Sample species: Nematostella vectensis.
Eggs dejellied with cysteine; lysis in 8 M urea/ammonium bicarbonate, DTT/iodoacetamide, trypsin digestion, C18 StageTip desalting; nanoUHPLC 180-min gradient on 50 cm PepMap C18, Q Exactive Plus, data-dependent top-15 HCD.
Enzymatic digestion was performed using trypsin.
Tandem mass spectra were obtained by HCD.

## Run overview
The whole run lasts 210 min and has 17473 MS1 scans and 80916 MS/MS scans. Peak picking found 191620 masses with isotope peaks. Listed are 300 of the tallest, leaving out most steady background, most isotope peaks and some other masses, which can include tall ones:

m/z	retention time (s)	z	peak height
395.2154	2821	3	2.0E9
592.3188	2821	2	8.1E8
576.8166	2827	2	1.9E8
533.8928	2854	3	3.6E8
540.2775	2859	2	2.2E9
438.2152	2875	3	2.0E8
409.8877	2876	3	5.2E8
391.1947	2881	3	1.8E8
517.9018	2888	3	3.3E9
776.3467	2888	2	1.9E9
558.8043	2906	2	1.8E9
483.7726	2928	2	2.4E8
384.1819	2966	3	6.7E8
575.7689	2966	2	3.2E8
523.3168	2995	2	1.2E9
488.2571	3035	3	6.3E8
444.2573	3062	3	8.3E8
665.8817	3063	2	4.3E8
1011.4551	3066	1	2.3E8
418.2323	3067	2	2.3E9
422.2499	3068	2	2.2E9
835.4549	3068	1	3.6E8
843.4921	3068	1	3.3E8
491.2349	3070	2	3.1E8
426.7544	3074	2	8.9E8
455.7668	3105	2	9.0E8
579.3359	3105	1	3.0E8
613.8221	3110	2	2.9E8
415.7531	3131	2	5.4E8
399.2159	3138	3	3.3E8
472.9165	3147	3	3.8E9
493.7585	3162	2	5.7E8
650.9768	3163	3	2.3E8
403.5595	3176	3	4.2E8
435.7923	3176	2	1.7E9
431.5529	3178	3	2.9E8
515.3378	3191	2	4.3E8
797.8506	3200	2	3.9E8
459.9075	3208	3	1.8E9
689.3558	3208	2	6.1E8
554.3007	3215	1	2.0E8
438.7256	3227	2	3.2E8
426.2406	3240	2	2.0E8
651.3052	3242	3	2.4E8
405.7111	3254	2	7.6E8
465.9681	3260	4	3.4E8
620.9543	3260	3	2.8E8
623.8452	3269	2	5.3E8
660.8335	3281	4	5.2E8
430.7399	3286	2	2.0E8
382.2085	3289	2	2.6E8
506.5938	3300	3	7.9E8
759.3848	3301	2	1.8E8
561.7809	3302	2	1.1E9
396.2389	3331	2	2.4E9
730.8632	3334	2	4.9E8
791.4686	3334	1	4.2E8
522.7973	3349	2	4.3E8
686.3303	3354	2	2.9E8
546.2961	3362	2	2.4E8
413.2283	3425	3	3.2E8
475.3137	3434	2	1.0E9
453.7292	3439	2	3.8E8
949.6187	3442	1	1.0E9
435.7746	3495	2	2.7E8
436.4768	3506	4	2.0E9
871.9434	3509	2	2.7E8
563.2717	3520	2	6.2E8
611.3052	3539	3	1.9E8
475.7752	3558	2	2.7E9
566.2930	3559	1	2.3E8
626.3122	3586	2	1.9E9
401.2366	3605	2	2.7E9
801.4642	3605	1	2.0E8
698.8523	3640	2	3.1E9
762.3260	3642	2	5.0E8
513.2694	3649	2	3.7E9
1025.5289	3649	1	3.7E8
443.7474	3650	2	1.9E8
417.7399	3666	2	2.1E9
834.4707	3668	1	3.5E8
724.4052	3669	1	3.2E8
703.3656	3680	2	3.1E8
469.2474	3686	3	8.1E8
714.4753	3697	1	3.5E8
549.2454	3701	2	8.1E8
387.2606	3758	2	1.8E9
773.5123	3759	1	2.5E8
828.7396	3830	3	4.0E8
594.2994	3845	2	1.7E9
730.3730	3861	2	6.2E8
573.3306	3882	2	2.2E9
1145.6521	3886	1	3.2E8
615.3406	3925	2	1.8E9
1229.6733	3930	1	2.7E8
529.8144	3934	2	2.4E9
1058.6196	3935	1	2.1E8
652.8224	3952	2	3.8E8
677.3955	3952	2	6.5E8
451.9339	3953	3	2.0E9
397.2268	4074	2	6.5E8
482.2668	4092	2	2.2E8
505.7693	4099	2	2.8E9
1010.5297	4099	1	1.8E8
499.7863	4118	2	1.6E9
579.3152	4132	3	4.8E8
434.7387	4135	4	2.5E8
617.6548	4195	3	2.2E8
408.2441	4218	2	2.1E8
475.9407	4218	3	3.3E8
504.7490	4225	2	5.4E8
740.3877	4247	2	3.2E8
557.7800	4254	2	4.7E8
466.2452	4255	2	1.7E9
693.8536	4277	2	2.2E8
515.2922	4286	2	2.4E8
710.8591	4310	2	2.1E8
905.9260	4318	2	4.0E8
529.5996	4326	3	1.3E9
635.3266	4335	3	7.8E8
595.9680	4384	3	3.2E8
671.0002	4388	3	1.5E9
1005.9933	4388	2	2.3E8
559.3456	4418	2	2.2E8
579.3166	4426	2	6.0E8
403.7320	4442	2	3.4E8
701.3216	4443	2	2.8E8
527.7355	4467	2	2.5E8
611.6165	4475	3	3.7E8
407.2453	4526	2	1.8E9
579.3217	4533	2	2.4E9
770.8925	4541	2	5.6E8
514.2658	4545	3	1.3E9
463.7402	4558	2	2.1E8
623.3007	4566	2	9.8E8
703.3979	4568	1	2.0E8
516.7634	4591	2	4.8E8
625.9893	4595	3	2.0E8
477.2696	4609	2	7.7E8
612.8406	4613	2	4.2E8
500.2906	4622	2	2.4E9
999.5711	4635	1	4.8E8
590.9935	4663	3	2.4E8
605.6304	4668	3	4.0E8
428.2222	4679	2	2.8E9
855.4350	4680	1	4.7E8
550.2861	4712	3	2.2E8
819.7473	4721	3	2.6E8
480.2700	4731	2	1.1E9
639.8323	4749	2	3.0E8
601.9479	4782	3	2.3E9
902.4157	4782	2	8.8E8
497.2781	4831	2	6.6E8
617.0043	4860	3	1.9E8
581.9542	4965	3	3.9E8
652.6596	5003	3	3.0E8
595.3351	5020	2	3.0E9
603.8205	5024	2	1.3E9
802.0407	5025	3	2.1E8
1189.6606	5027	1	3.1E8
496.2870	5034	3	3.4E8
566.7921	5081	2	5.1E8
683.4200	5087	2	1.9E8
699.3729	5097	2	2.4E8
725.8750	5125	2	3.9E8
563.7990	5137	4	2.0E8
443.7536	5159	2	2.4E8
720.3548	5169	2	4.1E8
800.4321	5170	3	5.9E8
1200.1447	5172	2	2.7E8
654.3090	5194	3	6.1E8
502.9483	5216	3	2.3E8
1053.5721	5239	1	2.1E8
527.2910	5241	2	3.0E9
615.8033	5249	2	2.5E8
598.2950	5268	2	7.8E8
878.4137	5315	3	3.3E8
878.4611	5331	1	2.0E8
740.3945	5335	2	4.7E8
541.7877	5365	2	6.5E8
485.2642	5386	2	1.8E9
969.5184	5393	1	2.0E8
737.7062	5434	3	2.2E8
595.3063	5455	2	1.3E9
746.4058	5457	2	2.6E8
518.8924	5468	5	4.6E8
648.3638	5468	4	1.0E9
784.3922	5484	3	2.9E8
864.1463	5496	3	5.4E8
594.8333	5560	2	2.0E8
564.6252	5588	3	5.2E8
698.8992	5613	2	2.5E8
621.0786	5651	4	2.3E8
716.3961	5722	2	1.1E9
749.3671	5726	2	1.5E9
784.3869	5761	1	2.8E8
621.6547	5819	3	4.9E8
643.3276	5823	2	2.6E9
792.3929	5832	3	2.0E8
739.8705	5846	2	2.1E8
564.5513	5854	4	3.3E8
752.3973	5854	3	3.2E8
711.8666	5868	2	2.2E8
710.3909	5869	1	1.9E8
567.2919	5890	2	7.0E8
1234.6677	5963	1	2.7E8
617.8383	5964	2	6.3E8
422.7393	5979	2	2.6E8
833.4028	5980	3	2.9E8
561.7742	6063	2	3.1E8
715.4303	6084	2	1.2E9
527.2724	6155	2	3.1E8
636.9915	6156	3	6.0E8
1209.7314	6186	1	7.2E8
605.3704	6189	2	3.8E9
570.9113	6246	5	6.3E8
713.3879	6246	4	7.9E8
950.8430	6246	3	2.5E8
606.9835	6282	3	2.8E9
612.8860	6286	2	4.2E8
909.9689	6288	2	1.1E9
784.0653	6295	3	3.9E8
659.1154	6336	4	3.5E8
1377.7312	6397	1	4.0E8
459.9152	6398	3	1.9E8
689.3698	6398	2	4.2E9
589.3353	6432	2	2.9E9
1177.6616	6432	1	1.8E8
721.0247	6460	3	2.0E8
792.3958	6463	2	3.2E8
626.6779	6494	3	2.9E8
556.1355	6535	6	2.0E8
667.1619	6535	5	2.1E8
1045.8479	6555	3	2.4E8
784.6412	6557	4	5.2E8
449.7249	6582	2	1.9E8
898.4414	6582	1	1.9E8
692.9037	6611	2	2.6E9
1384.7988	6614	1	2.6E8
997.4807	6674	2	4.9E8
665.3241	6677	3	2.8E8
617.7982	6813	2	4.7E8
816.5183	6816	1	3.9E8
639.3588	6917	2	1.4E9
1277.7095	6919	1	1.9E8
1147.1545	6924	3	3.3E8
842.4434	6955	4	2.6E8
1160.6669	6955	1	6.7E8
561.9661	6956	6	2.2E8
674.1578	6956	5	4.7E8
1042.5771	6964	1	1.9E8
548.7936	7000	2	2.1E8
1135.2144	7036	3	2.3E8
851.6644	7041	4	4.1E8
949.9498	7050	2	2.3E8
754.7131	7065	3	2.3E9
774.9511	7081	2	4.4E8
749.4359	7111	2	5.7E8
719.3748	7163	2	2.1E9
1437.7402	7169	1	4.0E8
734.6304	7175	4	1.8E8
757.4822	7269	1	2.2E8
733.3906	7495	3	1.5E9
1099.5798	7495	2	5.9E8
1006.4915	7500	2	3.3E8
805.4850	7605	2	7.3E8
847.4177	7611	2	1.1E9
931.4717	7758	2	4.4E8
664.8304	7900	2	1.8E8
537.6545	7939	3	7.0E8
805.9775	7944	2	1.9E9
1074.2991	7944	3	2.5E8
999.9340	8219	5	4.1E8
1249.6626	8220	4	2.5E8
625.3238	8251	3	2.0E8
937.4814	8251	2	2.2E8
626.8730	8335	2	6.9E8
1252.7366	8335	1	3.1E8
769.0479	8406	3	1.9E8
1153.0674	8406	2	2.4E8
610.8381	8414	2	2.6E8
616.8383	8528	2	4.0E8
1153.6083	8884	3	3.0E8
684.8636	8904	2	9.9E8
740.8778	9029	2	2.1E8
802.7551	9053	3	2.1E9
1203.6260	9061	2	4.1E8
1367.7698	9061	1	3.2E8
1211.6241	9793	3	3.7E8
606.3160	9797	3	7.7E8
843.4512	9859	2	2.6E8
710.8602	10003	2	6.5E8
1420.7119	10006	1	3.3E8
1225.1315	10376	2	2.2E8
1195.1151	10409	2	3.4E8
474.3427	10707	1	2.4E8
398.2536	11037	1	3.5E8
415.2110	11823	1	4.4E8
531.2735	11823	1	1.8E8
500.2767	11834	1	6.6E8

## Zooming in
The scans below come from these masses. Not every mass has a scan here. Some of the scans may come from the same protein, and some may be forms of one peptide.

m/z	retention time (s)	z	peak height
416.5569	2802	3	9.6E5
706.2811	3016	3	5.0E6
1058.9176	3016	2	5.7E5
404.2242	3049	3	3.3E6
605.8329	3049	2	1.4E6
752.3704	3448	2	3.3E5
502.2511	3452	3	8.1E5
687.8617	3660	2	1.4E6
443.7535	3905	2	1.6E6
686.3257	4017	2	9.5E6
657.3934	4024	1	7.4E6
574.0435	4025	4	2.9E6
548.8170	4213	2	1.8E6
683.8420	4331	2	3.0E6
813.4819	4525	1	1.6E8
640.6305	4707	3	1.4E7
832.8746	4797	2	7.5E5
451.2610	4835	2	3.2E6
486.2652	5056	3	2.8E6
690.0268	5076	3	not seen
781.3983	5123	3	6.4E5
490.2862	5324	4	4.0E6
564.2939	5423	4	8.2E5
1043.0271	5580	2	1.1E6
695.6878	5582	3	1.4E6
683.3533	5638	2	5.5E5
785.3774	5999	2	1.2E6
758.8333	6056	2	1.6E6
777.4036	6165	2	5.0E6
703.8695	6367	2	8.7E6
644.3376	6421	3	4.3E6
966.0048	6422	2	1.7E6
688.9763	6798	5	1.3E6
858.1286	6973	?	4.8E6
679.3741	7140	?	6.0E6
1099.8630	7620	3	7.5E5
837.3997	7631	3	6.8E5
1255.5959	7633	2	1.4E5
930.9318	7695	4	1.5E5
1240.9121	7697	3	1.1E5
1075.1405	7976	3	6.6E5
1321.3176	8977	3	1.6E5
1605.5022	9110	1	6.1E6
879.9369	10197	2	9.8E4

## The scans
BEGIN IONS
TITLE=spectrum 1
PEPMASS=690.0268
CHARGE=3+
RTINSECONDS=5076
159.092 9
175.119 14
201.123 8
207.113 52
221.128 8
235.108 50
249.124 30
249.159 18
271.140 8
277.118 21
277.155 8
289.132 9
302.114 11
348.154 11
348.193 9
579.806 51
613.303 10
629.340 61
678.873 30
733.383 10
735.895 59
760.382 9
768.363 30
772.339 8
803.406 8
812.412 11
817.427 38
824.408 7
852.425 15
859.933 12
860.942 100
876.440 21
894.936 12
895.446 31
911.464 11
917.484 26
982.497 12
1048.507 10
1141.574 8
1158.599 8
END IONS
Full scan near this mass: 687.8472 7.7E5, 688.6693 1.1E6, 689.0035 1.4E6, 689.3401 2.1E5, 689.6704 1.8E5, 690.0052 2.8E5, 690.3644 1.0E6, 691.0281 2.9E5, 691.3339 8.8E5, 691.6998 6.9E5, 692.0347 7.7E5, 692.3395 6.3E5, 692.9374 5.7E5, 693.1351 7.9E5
Possible identities: {"SFISYNVVPTNTMRPVSR": 0.90}
Peak assignments:
  175.119 y1
  1158.599 y10
  579.806 y10 2+
  629.340 y11 2+
  678.873 y12 2+
  735.895 y13 2+
  817.427 y14 2+
  860.942 y15 2+
  917.484 y16 2+
  235.108 b2
  348.193 b3
  221.128 y4-NH3 2+
  1141.574 y10-NH3
  852.425 y15-NH3 2+
  982.497 y17-NH3 2+
  895.446 b16-NH3 2+
  207.113 a2
  201.123 int IS

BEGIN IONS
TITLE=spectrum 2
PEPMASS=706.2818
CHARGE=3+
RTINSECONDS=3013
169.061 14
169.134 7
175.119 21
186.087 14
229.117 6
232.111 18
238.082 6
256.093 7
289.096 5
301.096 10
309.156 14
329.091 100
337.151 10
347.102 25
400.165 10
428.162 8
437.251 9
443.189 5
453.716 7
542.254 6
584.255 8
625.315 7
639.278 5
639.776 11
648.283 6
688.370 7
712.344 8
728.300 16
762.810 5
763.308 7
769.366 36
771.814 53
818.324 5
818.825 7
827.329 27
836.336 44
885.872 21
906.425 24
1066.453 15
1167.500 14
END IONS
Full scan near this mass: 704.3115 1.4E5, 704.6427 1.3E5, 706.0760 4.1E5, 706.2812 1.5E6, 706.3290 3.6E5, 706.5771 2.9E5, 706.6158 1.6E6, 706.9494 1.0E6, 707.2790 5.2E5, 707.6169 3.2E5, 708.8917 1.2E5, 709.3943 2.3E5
Possible identities: {"EGC(cam)VESC(cam)QTC(cam)HGSGMYVR": 0.99}
Peak assignments:
  175.119 y1
  437.251 y3
  625.315 y5
  712.344 y6
  769.366 y7
  906.425 y8
  453.716 y8 2+
  1066.453 y9
  1167.500 y10
  584.255 y10 2+
  648.283 y11 2+
  728.300 y12 2+
  771.814 y13 2+
  836.336 y14 2+
  885.872 y15 2+
  347.102 b3
  639.278 y11-H2O 2+
  639.776 y11-NH3 2+
  762.810 y13-H2O 2+
  763.308 y13-NH3 2+
  827.329 y14-H2O 2+
  169.061 b2-H2O
  329.091 b3-H2O
  428.162 b4-H2O
  229.117 int VE
  289.096 int C(cam)Q

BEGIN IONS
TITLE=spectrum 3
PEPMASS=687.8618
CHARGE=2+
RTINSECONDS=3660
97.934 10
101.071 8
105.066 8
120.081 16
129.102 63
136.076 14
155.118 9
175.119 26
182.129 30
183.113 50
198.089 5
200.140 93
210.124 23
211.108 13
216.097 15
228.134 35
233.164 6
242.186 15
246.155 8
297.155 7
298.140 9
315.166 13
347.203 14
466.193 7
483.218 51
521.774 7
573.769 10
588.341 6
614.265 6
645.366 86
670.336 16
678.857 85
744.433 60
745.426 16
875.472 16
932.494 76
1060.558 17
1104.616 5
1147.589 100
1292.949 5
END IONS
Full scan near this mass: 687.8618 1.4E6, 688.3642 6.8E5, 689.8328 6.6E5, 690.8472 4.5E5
Possible identities: no peptide assigned

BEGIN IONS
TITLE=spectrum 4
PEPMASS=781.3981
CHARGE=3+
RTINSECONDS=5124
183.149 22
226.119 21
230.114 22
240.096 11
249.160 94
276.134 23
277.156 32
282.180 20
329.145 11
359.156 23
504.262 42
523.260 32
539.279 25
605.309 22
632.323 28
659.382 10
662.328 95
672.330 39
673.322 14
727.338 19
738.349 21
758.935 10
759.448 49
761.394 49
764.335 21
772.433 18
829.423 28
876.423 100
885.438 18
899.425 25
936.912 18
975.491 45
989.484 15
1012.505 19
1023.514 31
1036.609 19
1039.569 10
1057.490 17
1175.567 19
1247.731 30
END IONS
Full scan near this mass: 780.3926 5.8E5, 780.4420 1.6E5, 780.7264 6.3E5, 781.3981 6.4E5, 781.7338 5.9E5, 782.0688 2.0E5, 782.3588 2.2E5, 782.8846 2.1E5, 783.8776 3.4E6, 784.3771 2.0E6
Possible identities: {"EKLQQAMPLAEQVDVGTPTMR": 0.90}
Peak assignments:
  504.262 y4
  605.309 y5
  662.328 y6
  761.394 y7
  876.423 y8
  975.491 y9
  829.423 b7
  1039.569 b9
  282.180 int PLA
  329.145 int AEQ
  539.279 int PLAEQ

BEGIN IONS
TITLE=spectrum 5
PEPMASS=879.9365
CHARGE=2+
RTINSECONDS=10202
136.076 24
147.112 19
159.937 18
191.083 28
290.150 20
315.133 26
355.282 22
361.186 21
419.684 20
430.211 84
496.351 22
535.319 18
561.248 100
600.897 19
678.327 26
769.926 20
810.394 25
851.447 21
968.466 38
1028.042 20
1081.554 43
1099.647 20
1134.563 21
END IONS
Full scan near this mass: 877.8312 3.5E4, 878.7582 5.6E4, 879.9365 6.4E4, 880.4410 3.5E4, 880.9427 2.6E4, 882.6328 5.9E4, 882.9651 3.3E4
Possible identities: {"(carb)-FVASMVLSAAGDSLGYK": 0.40}
Peak assignments:
  147.112 y1
  810.394 y8
  968.466 y10
  1081.554 y11
  191.083 b1
  290.150 b2
  361.186 b3
  678.327 b6
  430.211 b4-H2O
  561.248 b5-H2O
  136.076 imm Y

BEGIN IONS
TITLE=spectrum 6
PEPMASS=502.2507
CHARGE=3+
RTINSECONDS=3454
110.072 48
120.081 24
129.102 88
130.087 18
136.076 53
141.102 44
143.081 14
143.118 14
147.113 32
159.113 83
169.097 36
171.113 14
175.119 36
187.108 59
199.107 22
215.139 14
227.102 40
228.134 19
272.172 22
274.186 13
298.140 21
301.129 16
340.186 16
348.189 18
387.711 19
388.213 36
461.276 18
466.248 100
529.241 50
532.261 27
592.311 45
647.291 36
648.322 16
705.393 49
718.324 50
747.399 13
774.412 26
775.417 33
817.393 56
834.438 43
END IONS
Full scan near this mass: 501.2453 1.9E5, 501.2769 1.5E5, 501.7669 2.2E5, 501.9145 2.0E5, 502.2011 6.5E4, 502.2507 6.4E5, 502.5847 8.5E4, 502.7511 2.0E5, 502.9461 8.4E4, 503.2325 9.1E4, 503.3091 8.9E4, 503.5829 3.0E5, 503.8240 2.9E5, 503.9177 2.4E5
Possible identities: {"HYLDPSTEESVVK isolated at M+1": 0.70}
Peak assignments:
  147.113 y1
  301.129 b2
  529.241 b4
  129.102 y1-H2O
  130.087 y1-NH3
  110.072 imm H
  136.076 imm Y

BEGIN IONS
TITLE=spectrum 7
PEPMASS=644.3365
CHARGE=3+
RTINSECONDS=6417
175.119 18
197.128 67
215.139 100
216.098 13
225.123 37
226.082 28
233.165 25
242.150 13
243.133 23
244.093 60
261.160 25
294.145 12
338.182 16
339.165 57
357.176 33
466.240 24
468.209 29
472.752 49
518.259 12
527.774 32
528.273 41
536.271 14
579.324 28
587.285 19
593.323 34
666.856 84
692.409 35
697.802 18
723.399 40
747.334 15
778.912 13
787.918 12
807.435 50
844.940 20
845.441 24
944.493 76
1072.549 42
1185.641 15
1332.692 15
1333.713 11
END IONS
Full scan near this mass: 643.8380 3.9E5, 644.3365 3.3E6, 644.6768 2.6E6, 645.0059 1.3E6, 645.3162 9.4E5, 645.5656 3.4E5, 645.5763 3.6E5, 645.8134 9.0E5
Possible identities: {"ELNEIFLQHDLLQYR": 0.99}
Peak assignments:
  175.119 y1
  338.182 y2
  466.240 y3
  579.324 y4
  692.409 y5
  807.435 y6
  944.493 y7
  472.752 y7 2+
  1072.549 y8
  1185.641 y9
  593.323 y9 2+
  666.856 y10 2+
  723.399 y11 2+
  787.918 y12 2+
  844.940 y13 2+
  243.133 b2
  357.176 b3
  527.774 y8-H2O 2+
  778.912 y12-H2O 2+
  225.123 b2-H2O
  339.165 b3-H2O
  468.209 b4-H2O
  215.139 a2
  216.098 int NE-CO
  226.082 int NE-H2O
  233.165 int IF-CO
  242.150 int LQ
  244.093 int NE
  261.160 int IF
  528.273 y8-H2O 2+ 13C
  845.441 y13 2+ 13C

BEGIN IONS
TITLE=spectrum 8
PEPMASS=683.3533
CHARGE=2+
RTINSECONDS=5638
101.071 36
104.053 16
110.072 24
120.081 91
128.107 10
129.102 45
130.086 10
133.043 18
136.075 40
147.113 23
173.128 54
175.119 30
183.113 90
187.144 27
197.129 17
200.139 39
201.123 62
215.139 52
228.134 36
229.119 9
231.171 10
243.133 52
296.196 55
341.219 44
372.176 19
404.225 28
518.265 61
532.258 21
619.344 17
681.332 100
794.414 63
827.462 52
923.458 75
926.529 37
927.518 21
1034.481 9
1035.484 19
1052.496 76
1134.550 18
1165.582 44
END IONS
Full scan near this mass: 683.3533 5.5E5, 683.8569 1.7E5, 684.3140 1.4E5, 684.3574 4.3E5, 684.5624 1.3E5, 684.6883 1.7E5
Possible identities: {"VTLEELYNGATR": 0.99}
Peak assignments:
  175.119 y1
  404.225 y4
  518.265 y5
  681.332 y6
  794.414 y7
  923.458 y8
  1052.496 y9
  1165.582 y10
  201.123 b2
  1034.481 y9-H2O
  183.113 b2-H2O
  296.196 b3-H2O
  173.128 a2
  187.144 int TL-CO
  197.129 int TL-H2O
  215.139 int TL
  243.133 int LE
  372.176 int LEE
  136.075 imm Y

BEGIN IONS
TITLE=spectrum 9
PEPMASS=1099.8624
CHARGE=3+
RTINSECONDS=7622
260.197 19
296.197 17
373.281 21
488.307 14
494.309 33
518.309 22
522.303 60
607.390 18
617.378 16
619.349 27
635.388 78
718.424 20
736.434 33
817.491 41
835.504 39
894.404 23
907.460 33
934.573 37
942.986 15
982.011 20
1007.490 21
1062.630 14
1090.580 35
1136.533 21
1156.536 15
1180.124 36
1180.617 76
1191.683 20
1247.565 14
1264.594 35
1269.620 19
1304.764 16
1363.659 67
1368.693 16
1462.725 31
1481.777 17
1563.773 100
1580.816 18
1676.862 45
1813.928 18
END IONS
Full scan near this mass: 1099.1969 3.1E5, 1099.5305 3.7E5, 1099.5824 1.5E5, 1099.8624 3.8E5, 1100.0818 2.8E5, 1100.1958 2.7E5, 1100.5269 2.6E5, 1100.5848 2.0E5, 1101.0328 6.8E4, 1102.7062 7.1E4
Possible identities: {"TFSGEGDQDPGIEPGDIVIVLDEQEHPVFR isolated at M+2": 0.85, "TFSGEGDQ(deam)DPGIEPGDIVIVLDEQEHPVFR isolated at M+1": 0.05}
The extra dalton could be deamidation or an isotope peak.
Peak assignments (best match):
  518.309 y4
  1156.536 y9
  1269.620 y10
  1368.693 y11
  1481.777 y12
  982.011 y17 2+
  1180.124 y21 2+
  1180.617 y21 2+ 13C

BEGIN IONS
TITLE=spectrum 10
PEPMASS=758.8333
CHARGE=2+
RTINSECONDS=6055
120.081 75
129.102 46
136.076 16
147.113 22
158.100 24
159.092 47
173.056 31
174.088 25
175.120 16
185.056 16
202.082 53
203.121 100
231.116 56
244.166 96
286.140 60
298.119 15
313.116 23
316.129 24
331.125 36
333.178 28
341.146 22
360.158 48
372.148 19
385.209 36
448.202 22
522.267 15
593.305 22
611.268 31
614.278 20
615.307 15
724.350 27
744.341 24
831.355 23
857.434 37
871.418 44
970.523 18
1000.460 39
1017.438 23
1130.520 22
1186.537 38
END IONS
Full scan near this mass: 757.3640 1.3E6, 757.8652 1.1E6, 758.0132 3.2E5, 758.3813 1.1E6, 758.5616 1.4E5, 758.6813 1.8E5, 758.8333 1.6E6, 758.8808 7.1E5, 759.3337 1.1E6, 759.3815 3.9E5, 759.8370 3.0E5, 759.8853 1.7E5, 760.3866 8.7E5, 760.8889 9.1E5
Possible identities: {"NSEWEFLYDGEK": 0.99}
Peak assignments:
  147.113 y1
  333.178 y3
  448.202 y4
  611.268 y5
  724.350 y6
  871.418 y7
  1000.460 y8
  1186.537 y9
  202.082 b2
  331.125 b3
  129.102 y1-H2O
  185.056 b2-NH3
  313.116 b3-H2O
  174.088 a2
  120.081 imm F
  136.076 imm Y
  159.092 imm W

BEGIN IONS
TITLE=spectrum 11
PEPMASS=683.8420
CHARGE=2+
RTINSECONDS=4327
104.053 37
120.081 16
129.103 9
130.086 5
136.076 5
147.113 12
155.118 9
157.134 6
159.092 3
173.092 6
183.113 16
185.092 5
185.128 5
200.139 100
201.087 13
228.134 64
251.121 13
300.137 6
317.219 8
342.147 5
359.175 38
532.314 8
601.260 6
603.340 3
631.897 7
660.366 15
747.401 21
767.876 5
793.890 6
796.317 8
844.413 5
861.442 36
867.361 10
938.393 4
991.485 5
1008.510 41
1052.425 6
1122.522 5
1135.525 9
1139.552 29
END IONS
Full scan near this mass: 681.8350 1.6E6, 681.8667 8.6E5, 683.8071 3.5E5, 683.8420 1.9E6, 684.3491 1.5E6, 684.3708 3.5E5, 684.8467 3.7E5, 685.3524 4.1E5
Possible identities: {"NLMFNSGASQGLK": 0.99}
Peak assignments:
  147.113 y1
  317.219 y3
  532.314 y5
  603.340 y6
  660.366 y7
  747.401 y8
  861.442 y9
  1008.510 y10
  1139.552 y11
  228.134 b2
  359.175 b3
  129.103 y1-H2O
  130.086 y1-NH3
  844.413 y9-NH3
  991.485 y10-NH3
  1122.522 y11-NH3
  342.147 b3-NH3
  200.139 a2
  104.053 imm M
  120.081 imm F

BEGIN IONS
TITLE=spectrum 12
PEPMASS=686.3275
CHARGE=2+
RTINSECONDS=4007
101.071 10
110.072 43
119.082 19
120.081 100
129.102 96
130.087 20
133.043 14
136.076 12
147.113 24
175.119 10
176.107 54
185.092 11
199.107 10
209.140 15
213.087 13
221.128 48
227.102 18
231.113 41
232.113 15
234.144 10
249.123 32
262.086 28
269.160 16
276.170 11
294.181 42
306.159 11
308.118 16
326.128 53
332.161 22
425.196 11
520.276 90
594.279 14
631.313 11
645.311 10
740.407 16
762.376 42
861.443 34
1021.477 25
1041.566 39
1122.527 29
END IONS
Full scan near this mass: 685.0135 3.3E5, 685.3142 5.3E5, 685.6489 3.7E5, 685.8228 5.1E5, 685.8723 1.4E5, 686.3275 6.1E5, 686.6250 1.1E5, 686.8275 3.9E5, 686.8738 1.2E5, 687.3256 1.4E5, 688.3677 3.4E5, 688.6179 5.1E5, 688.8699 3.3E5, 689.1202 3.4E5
Possible identities: none found

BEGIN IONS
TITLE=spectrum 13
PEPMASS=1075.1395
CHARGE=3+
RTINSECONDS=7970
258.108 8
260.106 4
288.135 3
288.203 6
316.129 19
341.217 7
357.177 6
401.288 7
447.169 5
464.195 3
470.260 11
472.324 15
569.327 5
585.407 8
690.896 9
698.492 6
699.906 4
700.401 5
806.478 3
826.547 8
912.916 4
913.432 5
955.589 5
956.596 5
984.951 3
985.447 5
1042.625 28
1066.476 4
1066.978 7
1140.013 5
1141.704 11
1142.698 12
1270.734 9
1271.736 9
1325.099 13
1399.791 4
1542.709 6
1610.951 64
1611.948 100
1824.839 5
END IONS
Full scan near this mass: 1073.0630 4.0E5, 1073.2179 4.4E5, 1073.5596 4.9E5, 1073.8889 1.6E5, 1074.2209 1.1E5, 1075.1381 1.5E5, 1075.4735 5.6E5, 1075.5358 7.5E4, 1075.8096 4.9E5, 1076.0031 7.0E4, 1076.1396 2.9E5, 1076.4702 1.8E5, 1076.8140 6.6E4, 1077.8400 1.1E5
Possible identities: {"WEMQPSWFYGSPANPSMWRPFESYDK": 0.90}
Peak assignments:
  1542.709 y12
  1824.839 y15
  912.916 y15 2+
  984.951 y17 2+
  1066.476 y18 2+
  1140.013 y19 2+
  1325.099 y22 2+
  316.129 b2
  447.169 b3
  288.135 a2
  985.447 y17 2+ 13C
  1066.978 y18 2+ 13C

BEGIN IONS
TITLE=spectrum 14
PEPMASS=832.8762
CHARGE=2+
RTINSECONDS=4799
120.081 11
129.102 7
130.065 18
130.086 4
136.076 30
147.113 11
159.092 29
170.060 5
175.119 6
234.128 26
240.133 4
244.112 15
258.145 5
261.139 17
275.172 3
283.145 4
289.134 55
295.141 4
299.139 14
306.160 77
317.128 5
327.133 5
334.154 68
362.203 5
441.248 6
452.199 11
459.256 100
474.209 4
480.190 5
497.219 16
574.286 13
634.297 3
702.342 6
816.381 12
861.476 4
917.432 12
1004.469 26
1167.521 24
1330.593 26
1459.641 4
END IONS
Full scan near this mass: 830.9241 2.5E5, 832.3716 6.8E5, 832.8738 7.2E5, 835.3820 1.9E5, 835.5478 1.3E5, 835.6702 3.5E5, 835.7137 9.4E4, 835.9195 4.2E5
Possible identities: {"WFYYSTNQDPSQK isolated at M+1": 0.99}
Peak assignments:
  147.113 y1
  275.172 y2
  362.203 y3
  459.256 y4
  574.286 y5
  702.342 y6
  816.381 y7
  917.432 y8
  1004.469 y9
  1167.521 y10
  1330.593 y11
  334.154 b2
  497.219 b3
  129.102 y1-H2O
  130.086 y1-NH3
  258.145 y2-NH3
  441.248 y4-H2O
  1459.641 y12-H2O
  306.160 a2
  299.139 int YY-CO
  327.133 int YY
  120.081 imm F
  136.076 imm Y
  159.092 imm W

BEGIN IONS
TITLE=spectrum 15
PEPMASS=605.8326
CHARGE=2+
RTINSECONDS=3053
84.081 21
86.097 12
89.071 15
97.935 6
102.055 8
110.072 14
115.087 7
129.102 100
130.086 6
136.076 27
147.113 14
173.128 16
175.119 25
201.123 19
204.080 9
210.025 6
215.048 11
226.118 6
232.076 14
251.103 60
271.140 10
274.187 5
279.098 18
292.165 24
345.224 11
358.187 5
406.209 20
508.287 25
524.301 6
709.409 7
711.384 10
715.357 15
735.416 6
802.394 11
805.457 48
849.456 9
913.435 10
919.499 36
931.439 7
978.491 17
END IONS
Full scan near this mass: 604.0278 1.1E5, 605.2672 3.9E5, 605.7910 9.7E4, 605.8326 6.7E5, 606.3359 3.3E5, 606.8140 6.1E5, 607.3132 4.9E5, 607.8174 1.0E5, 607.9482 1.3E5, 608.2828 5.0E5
Possible identities: {"YKNPTVYAVR": 0.99}
Peak assignments:
  175.119 y1
  274.187 y2
  345.224 y3
  508.287 y4
  805.457 y7
  919.499 y8
  524.301 y9 2+
  292.165 b2
  406.209 b3
  84.081 imm K-NH3
  136.076 imm Y

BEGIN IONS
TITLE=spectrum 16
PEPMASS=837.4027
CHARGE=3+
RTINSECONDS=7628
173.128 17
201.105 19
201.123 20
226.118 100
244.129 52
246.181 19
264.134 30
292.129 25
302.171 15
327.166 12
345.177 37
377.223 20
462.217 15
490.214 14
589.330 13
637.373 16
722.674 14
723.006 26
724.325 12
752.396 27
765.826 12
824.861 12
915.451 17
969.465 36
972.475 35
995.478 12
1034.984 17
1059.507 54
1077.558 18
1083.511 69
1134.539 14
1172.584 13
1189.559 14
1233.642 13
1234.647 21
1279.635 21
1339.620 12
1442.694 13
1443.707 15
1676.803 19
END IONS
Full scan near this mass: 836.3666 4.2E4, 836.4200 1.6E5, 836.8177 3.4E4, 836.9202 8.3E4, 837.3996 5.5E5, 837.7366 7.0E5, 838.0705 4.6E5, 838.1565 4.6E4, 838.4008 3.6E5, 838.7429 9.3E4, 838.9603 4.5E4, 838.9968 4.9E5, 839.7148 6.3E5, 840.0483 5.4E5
Possible identities: {"KGDILNMNSFSMISGYYTALER": 0.90}
Peak assignments:
  589.330 y5
  752.396 y6
  915.451 y7
  972.475 y8
  1059.507 y9
  1172.584 y10
  1189.559 b11-H2O

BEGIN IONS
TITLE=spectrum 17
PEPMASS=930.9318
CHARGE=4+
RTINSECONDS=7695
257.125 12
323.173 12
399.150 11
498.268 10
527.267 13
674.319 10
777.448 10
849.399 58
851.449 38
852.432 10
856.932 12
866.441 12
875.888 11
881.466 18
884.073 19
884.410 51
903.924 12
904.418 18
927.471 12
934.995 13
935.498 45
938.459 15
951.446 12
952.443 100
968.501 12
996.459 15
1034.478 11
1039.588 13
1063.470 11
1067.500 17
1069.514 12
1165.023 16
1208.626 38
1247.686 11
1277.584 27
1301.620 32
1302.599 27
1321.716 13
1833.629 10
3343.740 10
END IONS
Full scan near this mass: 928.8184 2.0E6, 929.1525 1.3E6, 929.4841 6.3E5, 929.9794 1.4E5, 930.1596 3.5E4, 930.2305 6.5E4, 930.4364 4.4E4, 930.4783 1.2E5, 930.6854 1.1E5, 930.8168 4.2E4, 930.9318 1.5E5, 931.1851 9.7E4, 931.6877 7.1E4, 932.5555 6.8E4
Possible identities: {"LQQQFGFYGPPQ(deam)GFGYPGPYGMPHAFPNGFMAGR isolated at M+1": 0.70, "LQQQFGFYGPPQGFGYPGPYGMPHAFPNGFMAGR isolated at M+2": 0.20}
The extra dalton could be deamidation or an isotope peak.
Peak assignments (best match):
  849.399 y8
  996.459 y9
  1067.500 y10
  1301.620 y12
  903.924 y17 2+
  952.443 y18 2+
  1277.584 y24 2+
  884.410 y25 3+
  498.268 b4
  1069.514 b9
  257.125 int QQ
  904.418 y17 2+ 13C

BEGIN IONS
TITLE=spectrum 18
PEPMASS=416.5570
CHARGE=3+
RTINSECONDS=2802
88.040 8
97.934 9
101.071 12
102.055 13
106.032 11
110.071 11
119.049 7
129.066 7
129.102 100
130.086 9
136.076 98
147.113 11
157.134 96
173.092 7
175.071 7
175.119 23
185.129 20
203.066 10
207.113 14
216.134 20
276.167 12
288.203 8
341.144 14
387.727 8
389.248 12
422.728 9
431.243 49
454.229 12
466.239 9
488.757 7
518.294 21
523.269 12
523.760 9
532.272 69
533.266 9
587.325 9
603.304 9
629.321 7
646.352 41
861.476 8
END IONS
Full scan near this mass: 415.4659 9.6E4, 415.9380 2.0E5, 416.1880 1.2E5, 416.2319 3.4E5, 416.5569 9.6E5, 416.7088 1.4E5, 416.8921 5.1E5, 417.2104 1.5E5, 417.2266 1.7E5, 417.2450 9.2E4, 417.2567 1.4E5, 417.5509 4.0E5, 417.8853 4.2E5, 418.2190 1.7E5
Possible identities: {"ALSDSKQEITR": 0.99}
Peak assignments:
  175.119 y1
  276.167 y2
  389.248 y3
  518.294 y4
  646.352 y5
  387.727 y6 2+
  861.476 y7
  431.243 y7 2+
  488.757 y8 2+
  532.272 y9 2+
  185.129 b2
  629.321 y5-NH3
  422.728 y7-NH3 2+
  523.269 y9-H2O 2+
  523.760 y9-NH3 2+
  157.134 a2
  175.071 int SD-CO
  203.066 int SD
  216.134 int SK
  88.040 imm D
  101.071 imm Q
  102.055 imm E

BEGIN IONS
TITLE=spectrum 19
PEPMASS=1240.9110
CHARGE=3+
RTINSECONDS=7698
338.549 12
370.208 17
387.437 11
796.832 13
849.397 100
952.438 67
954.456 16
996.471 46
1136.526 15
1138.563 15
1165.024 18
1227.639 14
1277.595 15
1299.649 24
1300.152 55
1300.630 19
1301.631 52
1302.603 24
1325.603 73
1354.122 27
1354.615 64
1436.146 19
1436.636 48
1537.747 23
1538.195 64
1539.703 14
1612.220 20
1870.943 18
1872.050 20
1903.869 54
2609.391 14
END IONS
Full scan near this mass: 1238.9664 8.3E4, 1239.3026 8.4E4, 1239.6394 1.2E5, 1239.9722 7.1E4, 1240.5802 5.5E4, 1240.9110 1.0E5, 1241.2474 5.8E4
Possible identities: {"LQQQFGFYGPPQGFGYPGPYGMPHAFPNGFMAGR isolated at M+2": 0.50}
Peak assignments:
  849.397 y8
  996.471 y9
  1301.631 y12
  1903.869 y18
  952.438 y18 2+
  1325.603 y25 2+
  1354.122 y26 2+
  370.208 b3
  1354.615 y26 2+ 13C

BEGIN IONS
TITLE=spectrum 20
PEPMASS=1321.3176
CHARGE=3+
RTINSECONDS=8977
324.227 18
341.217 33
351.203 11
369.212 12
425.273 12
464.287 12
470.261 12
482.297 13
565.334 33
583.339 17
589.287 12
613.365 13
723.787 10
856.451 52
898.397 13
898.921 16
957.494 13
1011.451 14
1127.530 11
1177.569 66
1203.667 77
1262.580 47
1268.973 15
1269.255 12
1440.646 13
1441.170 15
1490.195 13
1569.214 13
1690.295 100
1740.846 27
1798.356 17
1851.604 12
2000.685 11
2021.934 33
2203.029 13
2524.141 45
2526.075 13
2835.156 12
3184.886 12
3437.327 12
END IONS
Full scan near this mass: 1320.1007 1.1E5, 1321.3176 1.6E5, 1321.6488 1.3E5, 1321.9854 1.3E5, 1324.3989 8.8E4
Possible identities: {"GTPIITPFGVVLQDPELYPEPQMFDPDRFSPEAMK": 0.90}
Peak assignments:
  1177.569 y10
  589.287 y10 2+
  898.397 y15 2+
  2021.934 y17
  1011.451 y17 2+
  2524.141 y21
  1262.580 y21 2+
  1440.646 y24 2+
  1490.195 y25 2+
  1690.295 y29 2+
  1740.846 y30 2+
  369.212 b4
  482.297 b5
  583.339 b6
  351.203 b4-H2O
  464.287 b5-H2O
  565.334 b6-H2O
  1798.356 b32-H2O 2+
  341.217 a4
  324.227 int PII
  425.273 int TPII
  613.365 int PFGVVL

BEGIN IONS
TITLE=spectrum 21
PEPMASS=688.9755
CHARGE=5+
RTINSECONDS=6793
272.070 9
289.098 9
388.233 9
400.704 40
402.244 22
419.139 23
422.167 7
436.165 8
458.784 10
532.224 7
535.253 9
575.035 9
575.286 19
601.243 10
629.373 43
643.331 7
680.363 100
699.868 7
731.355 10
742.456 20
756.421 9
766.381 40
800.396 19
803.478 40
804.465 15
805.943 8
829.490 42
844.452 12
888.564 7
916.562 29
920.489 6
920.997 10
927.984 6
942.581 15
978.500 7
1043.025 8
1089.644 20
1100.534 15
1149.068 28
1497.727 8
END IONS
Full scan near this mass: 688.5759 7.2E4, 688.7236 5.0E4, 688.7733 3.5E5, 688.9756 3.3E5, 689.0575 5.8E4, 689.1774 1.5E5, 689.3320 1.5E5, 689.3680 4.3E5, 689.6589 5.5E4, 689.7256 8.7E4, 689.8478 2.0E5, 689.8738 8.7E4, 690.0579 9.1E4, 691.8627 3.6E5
Possible identities: {"LLPPRPEIIIPDETEDVILEKIDPEENRR isolated at M+2": 0.90}
Peak assignments:
  800.396 y6
  400.704 y6 2+
  643.331 y10 2+
  699.868 y11 2+
  756.421 y12 2+
  805.943 y13 2+
  927.984 y15 2+
  978.500 y16 2+
  1043.025 y17 2+
  1100.534 y18 2+
  1149.068 y19 2+
  766.381 y19 3+
  803.478 b7
  402.244 b7 2+
  916.562 b8
  458.784 b8 2+
  804.465 b21 3+
  888.564 a8

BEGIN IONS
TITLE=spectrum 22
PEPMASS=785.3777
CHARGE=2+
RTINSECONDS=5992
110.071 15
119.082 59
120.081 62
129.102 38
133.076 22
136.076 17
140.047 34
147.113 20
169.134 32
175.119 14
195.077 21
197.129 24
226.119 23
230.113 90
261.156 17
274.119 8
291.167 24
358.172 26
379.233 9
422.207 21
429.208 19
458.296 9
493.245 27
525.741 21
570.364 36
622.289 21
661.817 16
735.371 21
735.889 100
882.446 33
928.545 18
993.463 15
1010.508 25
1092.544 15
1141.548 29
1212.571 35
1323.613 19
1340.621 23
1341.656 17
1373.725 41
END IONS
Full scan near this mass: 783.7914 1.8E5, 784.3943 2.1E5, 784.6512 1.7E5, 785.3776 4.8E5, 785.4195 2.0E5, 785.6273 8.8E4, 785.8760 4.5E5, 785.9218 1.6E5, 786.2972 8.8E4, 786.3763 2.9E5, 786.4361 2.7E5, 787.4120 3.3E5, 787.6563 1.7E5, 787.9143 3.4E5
Possible identities: {"TQQAMQFLEAMGSK": 0.99}
Peak assignments:
  147.113 y1
  291.167 y3
  422.207 y4
  493.245 y5
  622.289 y6
  735.371 y7
  882.446 y8
  1010.508 y9
  1141.548 y10
  1212.571 y11
  1340.621 y12
  230.113 b2
  358.172 b3
  429.208 b4
  129.102 y1-H2O
  993.463 y9-NH3
  1323.613 y12-NH3
  661.817 y12-H2O 2+
  120.081 imm F

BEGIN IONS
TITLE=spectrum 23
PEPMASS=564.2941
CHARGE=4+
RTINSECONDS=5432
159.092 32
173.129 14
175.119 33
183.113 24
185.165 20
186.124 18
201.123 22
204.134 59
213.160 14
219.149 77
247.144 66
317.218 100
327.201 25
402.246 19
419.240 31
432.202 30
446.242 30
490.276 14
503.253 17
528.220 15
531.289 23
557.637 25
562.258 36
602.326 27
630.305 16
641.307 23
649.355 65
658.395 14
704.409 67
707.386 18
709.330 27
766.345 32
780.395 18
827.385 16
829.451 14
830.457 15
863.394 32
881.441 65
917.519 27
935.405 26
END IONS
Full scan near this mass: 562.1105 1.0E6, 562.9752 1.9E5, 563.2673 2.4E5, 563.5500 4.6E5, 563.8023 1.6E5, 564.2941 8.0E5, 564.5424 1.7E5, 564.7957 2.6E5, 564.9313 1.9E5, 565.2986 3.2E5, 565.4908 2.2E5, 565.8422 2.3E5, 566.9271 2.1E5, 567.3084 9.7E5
Possible identities: no peptide assigned

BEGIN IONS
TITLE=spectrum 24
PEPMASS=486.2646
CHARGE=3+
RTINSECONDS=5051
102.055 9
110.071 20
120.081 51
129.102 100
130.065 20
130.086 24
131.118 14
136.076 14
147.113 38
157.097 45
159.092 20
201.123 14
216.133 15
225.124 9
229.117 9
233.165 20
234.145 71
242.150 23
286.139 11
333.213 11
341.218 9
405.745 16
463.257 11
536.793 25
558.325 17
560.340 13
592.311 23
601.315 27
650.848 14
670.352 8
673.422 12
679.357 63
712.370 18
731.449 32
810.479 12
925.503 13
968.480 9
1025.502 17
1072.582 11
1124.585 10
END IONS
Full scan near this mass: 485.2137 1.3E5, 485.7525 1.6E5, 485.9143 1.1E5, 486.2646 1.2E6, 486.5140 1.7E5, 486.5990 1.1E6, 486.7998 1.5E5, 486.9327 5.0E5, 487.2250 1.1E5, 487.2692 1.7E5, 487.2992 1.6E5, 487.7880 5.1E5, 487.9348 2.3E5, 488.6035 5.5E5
Possible identities: {"VGVEFDHLNLVSK": 0.99}
Peak assignments:
  147.113 y1
  234.145 y2
  333.213 y3
  560.340 y5
  673.422 y6
  810.479 y7
  405.745 y7 2+
  925.503 y8
  463.257 y8 2+
  1072.582 y9
  536.793 y9 2+
  601.315 y10 2+
  650.848 y11 2+
  679.357 y12 2+
  157.097 b2
  130.086 y1-NH3
  216.133 y2-H2O
  592.311 y10-H2O 2+
  670.352 y12-H2O 2+
  129.102 a2
  201.123 int VE-CO
  229.117 int VE
  286.139 int GVE
  341.218 int LNL
  102.055 imm E
  110.071 imm H
  120.081 imm F

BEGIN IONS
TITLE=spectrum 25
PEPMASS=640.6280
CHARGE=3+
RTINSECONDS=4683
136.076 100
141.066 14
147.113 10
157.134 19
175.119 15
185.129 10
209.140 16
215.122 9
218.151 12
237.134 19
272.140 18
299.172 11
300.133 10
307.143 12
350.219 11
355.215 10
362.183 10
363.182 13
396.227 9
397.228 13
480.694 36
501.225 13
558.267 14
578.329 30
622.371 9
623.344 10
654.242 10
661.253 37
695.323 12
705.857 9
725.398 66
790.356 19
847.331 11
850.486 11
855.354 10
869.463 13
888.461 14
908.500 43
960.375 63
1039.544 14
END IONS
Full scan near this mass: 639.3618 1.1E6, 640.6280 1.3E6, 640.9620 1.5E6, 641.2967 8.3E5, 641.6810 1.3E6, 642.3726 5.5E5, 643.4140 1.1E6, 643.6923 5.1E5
Possible identities: {"FGYGHSFGVLC(cam)HYYGR": 0.80}
Peak assignments:
  175.119 y1
  558.267 y4
  695.323 y5
  855.354 y6
  136.076 imm Y

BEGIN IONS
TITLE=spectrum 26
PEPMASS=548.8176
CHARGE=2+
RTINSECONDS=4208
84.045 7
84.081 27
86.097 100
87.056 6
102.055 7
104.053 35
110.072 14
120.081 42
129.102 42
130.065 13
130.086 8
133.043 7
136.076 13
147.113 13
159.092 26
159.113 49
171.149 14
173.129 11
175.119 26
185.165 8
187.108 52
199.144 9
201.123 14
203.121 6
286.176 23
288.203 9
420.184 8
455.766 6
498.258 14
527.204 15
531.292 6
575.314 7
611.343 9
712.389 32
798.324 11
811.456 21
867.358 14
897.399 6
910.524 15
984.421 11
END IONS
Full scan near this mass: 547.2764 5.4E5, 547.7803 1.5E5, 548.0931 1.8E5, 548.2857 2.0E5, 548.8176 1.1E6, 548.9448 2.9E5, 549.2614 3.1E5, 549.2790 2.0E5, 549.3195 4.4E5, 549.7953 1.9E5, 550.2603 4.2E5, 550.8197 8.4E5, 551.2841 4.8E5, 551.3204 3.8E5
Possible identities: {"SVVVTLWHR": 0.99}
Peak assignments:
  175.119 y1
  498.258 y3
  611.343 y4
  712.389 y5
  811.456 y6
  910.524 y7
  455.766 y7 2+
  187.108 b2
  286.176 b3
  159.113 a2
  171.149 int VV-CO
  173.129 int VT-CO
  199.144 int VV
  201.123 int VT
  86.097 imm L/I
  110.072 imm H
  159.092 imm W

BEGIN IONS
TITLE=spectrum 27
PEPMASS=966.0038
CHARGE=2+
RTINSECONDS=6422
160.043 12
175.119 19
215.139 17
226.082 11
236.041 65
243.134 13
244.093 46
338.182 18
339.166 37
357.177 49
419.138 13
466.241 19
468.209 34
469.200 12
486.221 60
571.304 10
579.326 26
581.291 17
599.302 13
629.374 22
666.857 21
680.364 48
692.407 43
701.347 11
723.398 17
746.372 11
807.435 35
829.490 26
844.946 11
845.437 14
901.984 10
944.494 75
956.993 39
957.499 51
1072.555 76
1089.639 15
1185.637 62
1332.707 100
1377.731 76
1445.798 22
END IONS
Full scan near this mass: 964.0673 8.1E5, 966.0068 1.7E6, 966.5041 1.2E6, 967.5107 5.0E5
The same neutral mass as scan 7, at another charge and at about the same time. Shared peaks include scan 7's y5, y6, y7, y8, y9, y10 2+, y11 2+ and y13 2+.
Possible identities: {"ELNEIFLQHDLLQYR": 0.99}
Peak assignments:
  175.119 y1
  338.182 y2
  466.241 y3
  579.326 y4
  692.407 y5
  807.435 y6
  944.494 y7
  1072.555 y8
  1185.637 y9
  1332.707 y10
  666.857 y10 2+
  1445.798 y11
  723.398 y11 2+
  844.946 y13 2+
  243.134 b2
  357.177 b3
  486.221 b4
  599.302 b5
  746.372 b6
  339.166 b3-H2O
  468.209 b4-H2O
  581.291 b5-H2O
  215.139 a2
  571.304 a5
  956.993 prec-H2O 2+
  957.499 prec-NH3 2+
  226.082 int NE-H2O
  244.093 int NE

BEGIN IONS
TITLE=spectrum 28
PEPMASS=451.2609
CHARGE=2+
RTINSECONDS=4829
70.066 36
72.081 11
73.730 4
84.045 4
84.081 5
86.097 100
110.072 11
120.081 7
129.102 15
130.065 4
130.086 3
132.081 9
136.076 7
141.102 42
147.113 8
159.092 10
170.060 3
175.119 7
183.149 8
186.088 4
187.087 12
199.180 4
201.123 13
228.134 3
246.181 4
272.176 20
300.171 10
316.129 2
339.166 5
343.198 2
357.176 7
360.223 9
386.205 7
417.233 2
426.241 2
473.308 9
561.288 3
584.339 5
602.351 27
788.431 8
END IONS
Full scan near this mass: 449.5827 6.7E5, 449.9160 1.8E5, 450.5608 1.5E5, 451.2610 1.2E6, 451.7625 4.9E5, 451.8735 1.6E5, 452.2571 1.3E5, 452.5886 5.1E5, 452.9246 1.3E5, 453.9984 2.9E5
Possible identities: {"LWEINVK": 0.99}
Peak assignments:
  147.113 y1
  246.181 y2
  360.223 y3
  473.308 y4
  602.351 y5
  788.431 y6
  300.171 b2
  129.102 y1-H2O
  130.086 y1-NH3
  343.198 y3-NH3
  584.339 y5-H2O
  386.205 y6-NH3 2+
  272.176 a2
  228.134 int IN
  316.129 int WE
  339.166 int EIN-H2O
  357.176 int EIN
  72.081 imm V
  84.045 imm E-H2O
  84.081 imm K-NH3
  86.097 imm L/I
  159.092 imm W

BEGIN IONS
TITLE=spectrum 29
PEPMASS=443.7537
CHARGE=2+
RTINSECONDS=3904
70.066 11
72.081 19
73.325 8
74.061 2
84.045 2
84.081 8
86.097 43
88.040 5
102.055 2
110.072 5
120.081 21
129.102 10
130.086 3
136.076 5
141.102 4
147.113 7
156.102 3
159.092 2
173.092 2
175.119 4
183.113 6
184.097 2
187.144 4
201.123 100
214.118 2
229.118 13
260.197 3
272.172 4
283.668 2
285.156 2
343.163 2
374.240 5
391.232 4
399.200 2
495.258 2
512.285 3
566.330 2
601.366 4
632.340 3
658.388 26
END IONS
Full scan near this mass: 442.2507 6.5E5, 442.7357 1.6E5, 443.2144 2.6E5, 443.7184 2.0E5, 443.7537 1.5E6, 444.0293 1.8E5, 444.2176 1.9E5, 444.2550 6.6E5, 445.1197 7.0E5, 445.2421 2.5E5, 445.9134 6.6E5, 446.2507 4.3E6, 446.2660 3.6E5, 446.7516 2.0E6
Possible identities: {"DLGGVANLK": 0.99}
Peak assignments:
  147.113 y1
  260.197 y2
  374.240 y3
  601.366 y6
  658.388 y7
  229.118 b2
  343.163 b4
  129.102 y1-H2O
  130.086 y1-NH3
  495.258 b6-H2O
  88.040 a1
  201.123 a2
  214.118 int GGV
  285.156 int VAN
  72.081 imm V
  84.081 imm K-NH3
  86.097 imm L/I

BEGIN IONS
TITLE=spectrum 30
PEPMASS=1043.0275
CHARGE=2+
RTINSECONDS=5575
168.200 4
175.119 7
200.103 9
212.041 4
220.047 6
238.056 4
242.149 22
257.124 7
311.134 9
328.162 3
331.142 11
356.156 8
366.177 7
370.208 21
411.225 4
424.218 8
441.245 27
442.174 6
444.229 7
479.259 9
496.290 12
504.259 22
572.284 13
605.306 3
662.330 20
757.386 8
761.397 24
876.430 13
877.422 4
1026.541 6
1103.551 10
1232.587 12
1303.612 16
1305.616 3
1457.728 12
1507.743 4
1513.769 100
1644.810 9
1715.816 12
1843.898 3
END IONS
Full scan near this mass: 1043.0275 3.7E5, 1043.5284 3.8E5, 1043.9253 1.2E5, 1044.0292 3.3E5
Compared with scan 4, the neutral mass is about 257.13 Da lighter. Shared peaks include that scan's y4, y5, y6, y7 and y8. Moved by the same mass: that scan's b7 to 572.284 (b5 here).
Possible identities: {"LQQAMPLAEQVDVGTPTMR": 0.99}
Peak assignments:
  175.119 y1
  504.259 y4
  605.306 y5
  662.330 y6
  761.397 y7
  876.430 y8
  1103.551 y10
  1232.587 y11
  1513.769 y14
  757.386 y14 2+
  1644.810 y15
  1843.898 y17
  242.149 b2
  370.208 b3
  441.245 b4
  572.284 b5
  424.218 b4-NH3
  200.103 int QA
  257.124 int QQ
  328.162 int QQA
  331.142 int QAM
  411.225 int PLAE

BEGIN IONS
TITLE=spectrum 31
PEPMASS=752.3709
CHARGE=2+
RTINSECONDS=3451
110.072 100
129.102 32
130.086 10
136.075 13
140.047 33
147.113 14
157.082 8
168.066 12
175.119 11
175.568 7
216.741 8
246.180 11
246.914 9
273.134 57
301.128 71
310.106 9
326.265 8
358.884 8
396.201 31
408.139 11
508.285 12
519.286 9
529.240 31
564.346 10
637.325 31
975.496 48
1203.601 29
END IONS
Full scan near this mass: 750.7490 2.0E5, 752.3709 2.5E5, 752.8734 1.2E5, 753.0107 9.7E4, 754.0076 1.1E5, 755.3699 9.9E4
Possible identities: {"HYLDPSTEESVVK": 0.90}
Peak assignments:
  147.113 y1
  246.180 y2
  975.496 y9
  1203.601 y11
  301.128 b2
  529.240 b4
  129.102 y1-H2O
  130.086 y1-NH3
  396.201 b3-H2O
  273.134 a2
  110.072 imm H
  136.075 imm Y

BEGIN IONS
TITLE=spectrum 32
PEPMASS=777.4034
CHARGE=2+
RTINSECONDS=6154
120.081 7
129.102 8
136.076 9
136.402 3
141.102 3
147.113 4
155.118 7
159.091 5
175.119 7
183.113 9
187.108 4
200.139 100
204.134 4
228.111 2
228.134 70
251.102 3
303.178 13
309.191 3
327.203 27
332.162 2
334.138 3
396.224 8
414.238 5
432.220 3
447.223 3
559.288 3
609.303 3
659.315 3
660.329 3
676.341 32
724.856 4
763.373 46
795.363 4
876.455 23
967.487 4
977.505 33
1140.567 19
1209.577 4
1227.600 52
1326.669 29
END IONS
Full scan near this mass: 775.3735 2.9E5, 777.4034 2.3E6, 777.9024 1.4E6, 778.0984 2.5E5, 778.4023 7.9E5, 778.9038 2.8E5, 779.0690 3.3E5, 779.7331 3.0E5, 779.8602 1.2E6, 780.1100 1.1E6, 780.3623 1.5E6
Possible identities: {"NIVSYTLSPFEQR": 0.99}
Peak assignments:
  175.119 y1
  303.178 y2
  432.220 y3
  676.341 y5
  763.373 y6
  876.455 y7
  977.505 y8
  1140.567 y9
  1227.600 y10
  1326.669 y11
  228.134 b2
  327.203 b3
  414.238 b4
  659.315 y5-NH3
  309.191 b3-H2O
  396.224 b4-H2O
  559.288 b5-H2O
  660.329 b6-H2O
  200.139 a2
  187.108 int VS
  251.102 int SY
  332.162 int SPF
  120.081 imm F
  136.076 imm Y

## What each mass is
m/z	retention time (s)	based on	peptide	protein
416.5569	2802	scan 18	ALSDSKQEITR	Ig-like domain-containing protein (A7RVU3)
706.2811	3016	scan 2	EGC(cam)VESC(cam)QTC(cam)HGSGMYVR	DnaJ homolog subfamily A member 1 (A7RZ26)
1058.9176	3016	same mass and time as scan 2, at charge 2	EGC(cam)VESC(cam)QTC(cam)HGSGMYVR	DnaJ homolog subfamily A member 1 (A7RZ26)
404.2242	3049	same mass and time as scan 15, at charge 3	YKNPTVYAVR	Ig-like domain-containing protein (A7RVU3)
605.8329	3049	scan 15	YKNPTVYAVR	Ig-like domain-containing protein (A7RVU3)
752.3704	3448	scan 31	HYLDPSTEESVVK	Cullin family profile domain-containing protein (A7SM65)
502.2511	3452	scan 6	HYLDPSTEESVVK isolated at M+1 (uncertain)	Cullin family profile domain-containing protein (A7SM65), if the peptide is right
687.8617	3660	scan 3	unassigned	-
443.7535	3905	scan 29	DLGGVANLK	ADP-ribosylhydrolase ARH1 (A7SS51)
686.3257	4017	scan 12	unassigned	-
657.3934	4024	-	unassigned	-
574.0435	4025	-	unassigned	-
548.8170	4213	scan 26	SVVVTLWHR	Ig-like domain-containing protein (A7RVU3)
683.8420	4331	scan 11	NLMFNSGASQGLK	Aminotransferase class I/classII large domain-containing protein (A7SL40)
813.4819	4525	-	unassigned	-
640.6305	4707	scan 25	FGYGHSFGVLC(cam)HYYGR (uncertain)	Creatinase (A7S5W0), if the peptide is right
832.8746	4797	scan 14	WFYYSTNQDPSQK isolated at M+1	Ig-like domain-containing protein (A7RVU3)
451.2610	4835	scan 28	LWEINVK	Creatinase (A7S5W0)
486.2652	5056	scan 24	VGVEFDHLNLVSK	Creatinase (A7S5W0)
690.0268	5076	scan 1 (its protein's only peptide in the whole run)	SFISYNVVPTNTMRPVSR	Sorting nexin (A7REN9) (rests on one peptide)
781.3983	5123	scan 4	EKLQQAMPLAEQVDVGTPTMR	Creatinase (A7S5W0)
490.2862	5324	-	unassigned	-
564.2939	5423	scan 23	unassigned	-
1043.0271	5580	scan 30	LQQAMPLAEQVDVGTPTMR	Creatinase (A7S5W0)
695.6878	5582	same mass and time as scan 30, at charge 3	LQQAMPLAEQVDVGTPTMR	Creatinase (A7S5W0)
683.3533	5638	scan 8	VTLEELYNGATR	DnaJ homolog subfamily A member 1 (A7RZ26)
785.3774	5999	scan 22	TQQAMQFLEAMGSK	Ig-like domain-containing protein (A7RVU3)
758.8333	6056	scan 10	NSEWEFLYDGEK	ADP-ribosylhydrolase ARH1 (A7SS51)
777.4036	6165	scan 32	NIVSYTLSPFEQR	Cytochrome b-c1 complex subunit 8 (A7S636)
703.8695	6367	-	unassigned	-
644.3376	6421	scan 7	ELNEIFLQHDLLQYR	Creatinase (A7S5W0)
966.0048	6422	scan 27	ELNEIFLQHDLLQYR	Creatinase (A7S5W0)
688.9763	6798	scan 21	LLPPRPEIIIPDETEDVILEKIDPEENRR isolated at M+2	DnaJ homolog subfamily A member 1 (A7RZ26)
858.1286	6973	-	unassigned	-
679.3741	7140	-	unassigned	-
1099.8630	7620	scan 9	TFSGEGDQDPGIEPGDIVIVLDEQEHPVFR isolated at M+2	DnaJ homolog subfamily A member 1 (A7RZ26)
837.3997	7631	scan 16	KGDILNMNSFSMISGYYTALER	Creatinase (A7S5W0)
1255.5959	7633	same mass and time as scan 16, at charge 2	KGDILNMNSFSMISGYYTALER	Creatinase (A7S5W0)
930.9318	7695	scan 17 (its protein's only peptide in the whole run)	LQQQFGFYGPPQ(deam)GFGYPGPYGMPHAFPNGFMAGR isolated at M+1 (uncertain)	K Homology domain-containing protein (A7S1C6) (rests on one peptide)
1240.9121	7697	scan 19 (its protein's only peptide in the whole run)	LQQQFGFYGPPQGFGYPGPYGMPHAFPNGFMAGR isolated at M+2 (uncertain)	K Homology domain-containing protein (A7S1C6), if the peptide is right (rests on one peptide)
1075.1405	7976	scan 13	WEMQPSWFYGSPANPSMWRPFESYDK	Ig-like domain-containing protein (A7RVU3)
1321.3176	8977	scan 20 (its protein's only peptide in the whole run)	GTPIITPFGVVLQDPELYPEPQMFDPDRFSPEAMK	Uncharacterized protein (A7S1E8) (rests on one peptide)
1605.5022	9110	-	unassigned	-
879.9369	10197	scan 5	(carb)-FVASMVLSAAGDSLGYK (only a guess)	ADP-ribosylhydrolase ARH1 (A7SS51), if the peptide is right

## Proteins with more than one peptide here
- Scans 2, 8, 9 and 21: 4 peptides of DnaJ homolog subfamily A member 1 (NEMVEDRAFT_v1g241689, A7RZ26). These scans cover residues 114-125, 145-162, 224-253 and 346-374 of its 403 residues.
- Scans 4, 7, 16, 24, 27, 28 and 30: 6 peptides of Creatinase (NEMVEDRAFT_v1g166808, A7S5W0). These scans cover residues 97-130, 218-239, 254-260 and 281-295 of its 380 residues. Scan 25 may belong here too.
- Scans 10 and 29: 2 peptides of ADP-ribosylhydrolase ARH1 (NEMVEDRAFT_v1g235880, A7SS51). These scans cover residues 21-32 and 39-47 of its 354 residues. Scan 5 may belong here too.
- Scans 13, 14, 15, 18, 22 and 26: 6 peptides of Ig-like domain-containing protein (NEMVEDRAFT_v1g241044, A7RVU3). These scans cover residues 23-46, 61-69, 111-121, 165-177 and 388-413 of its 464 residues.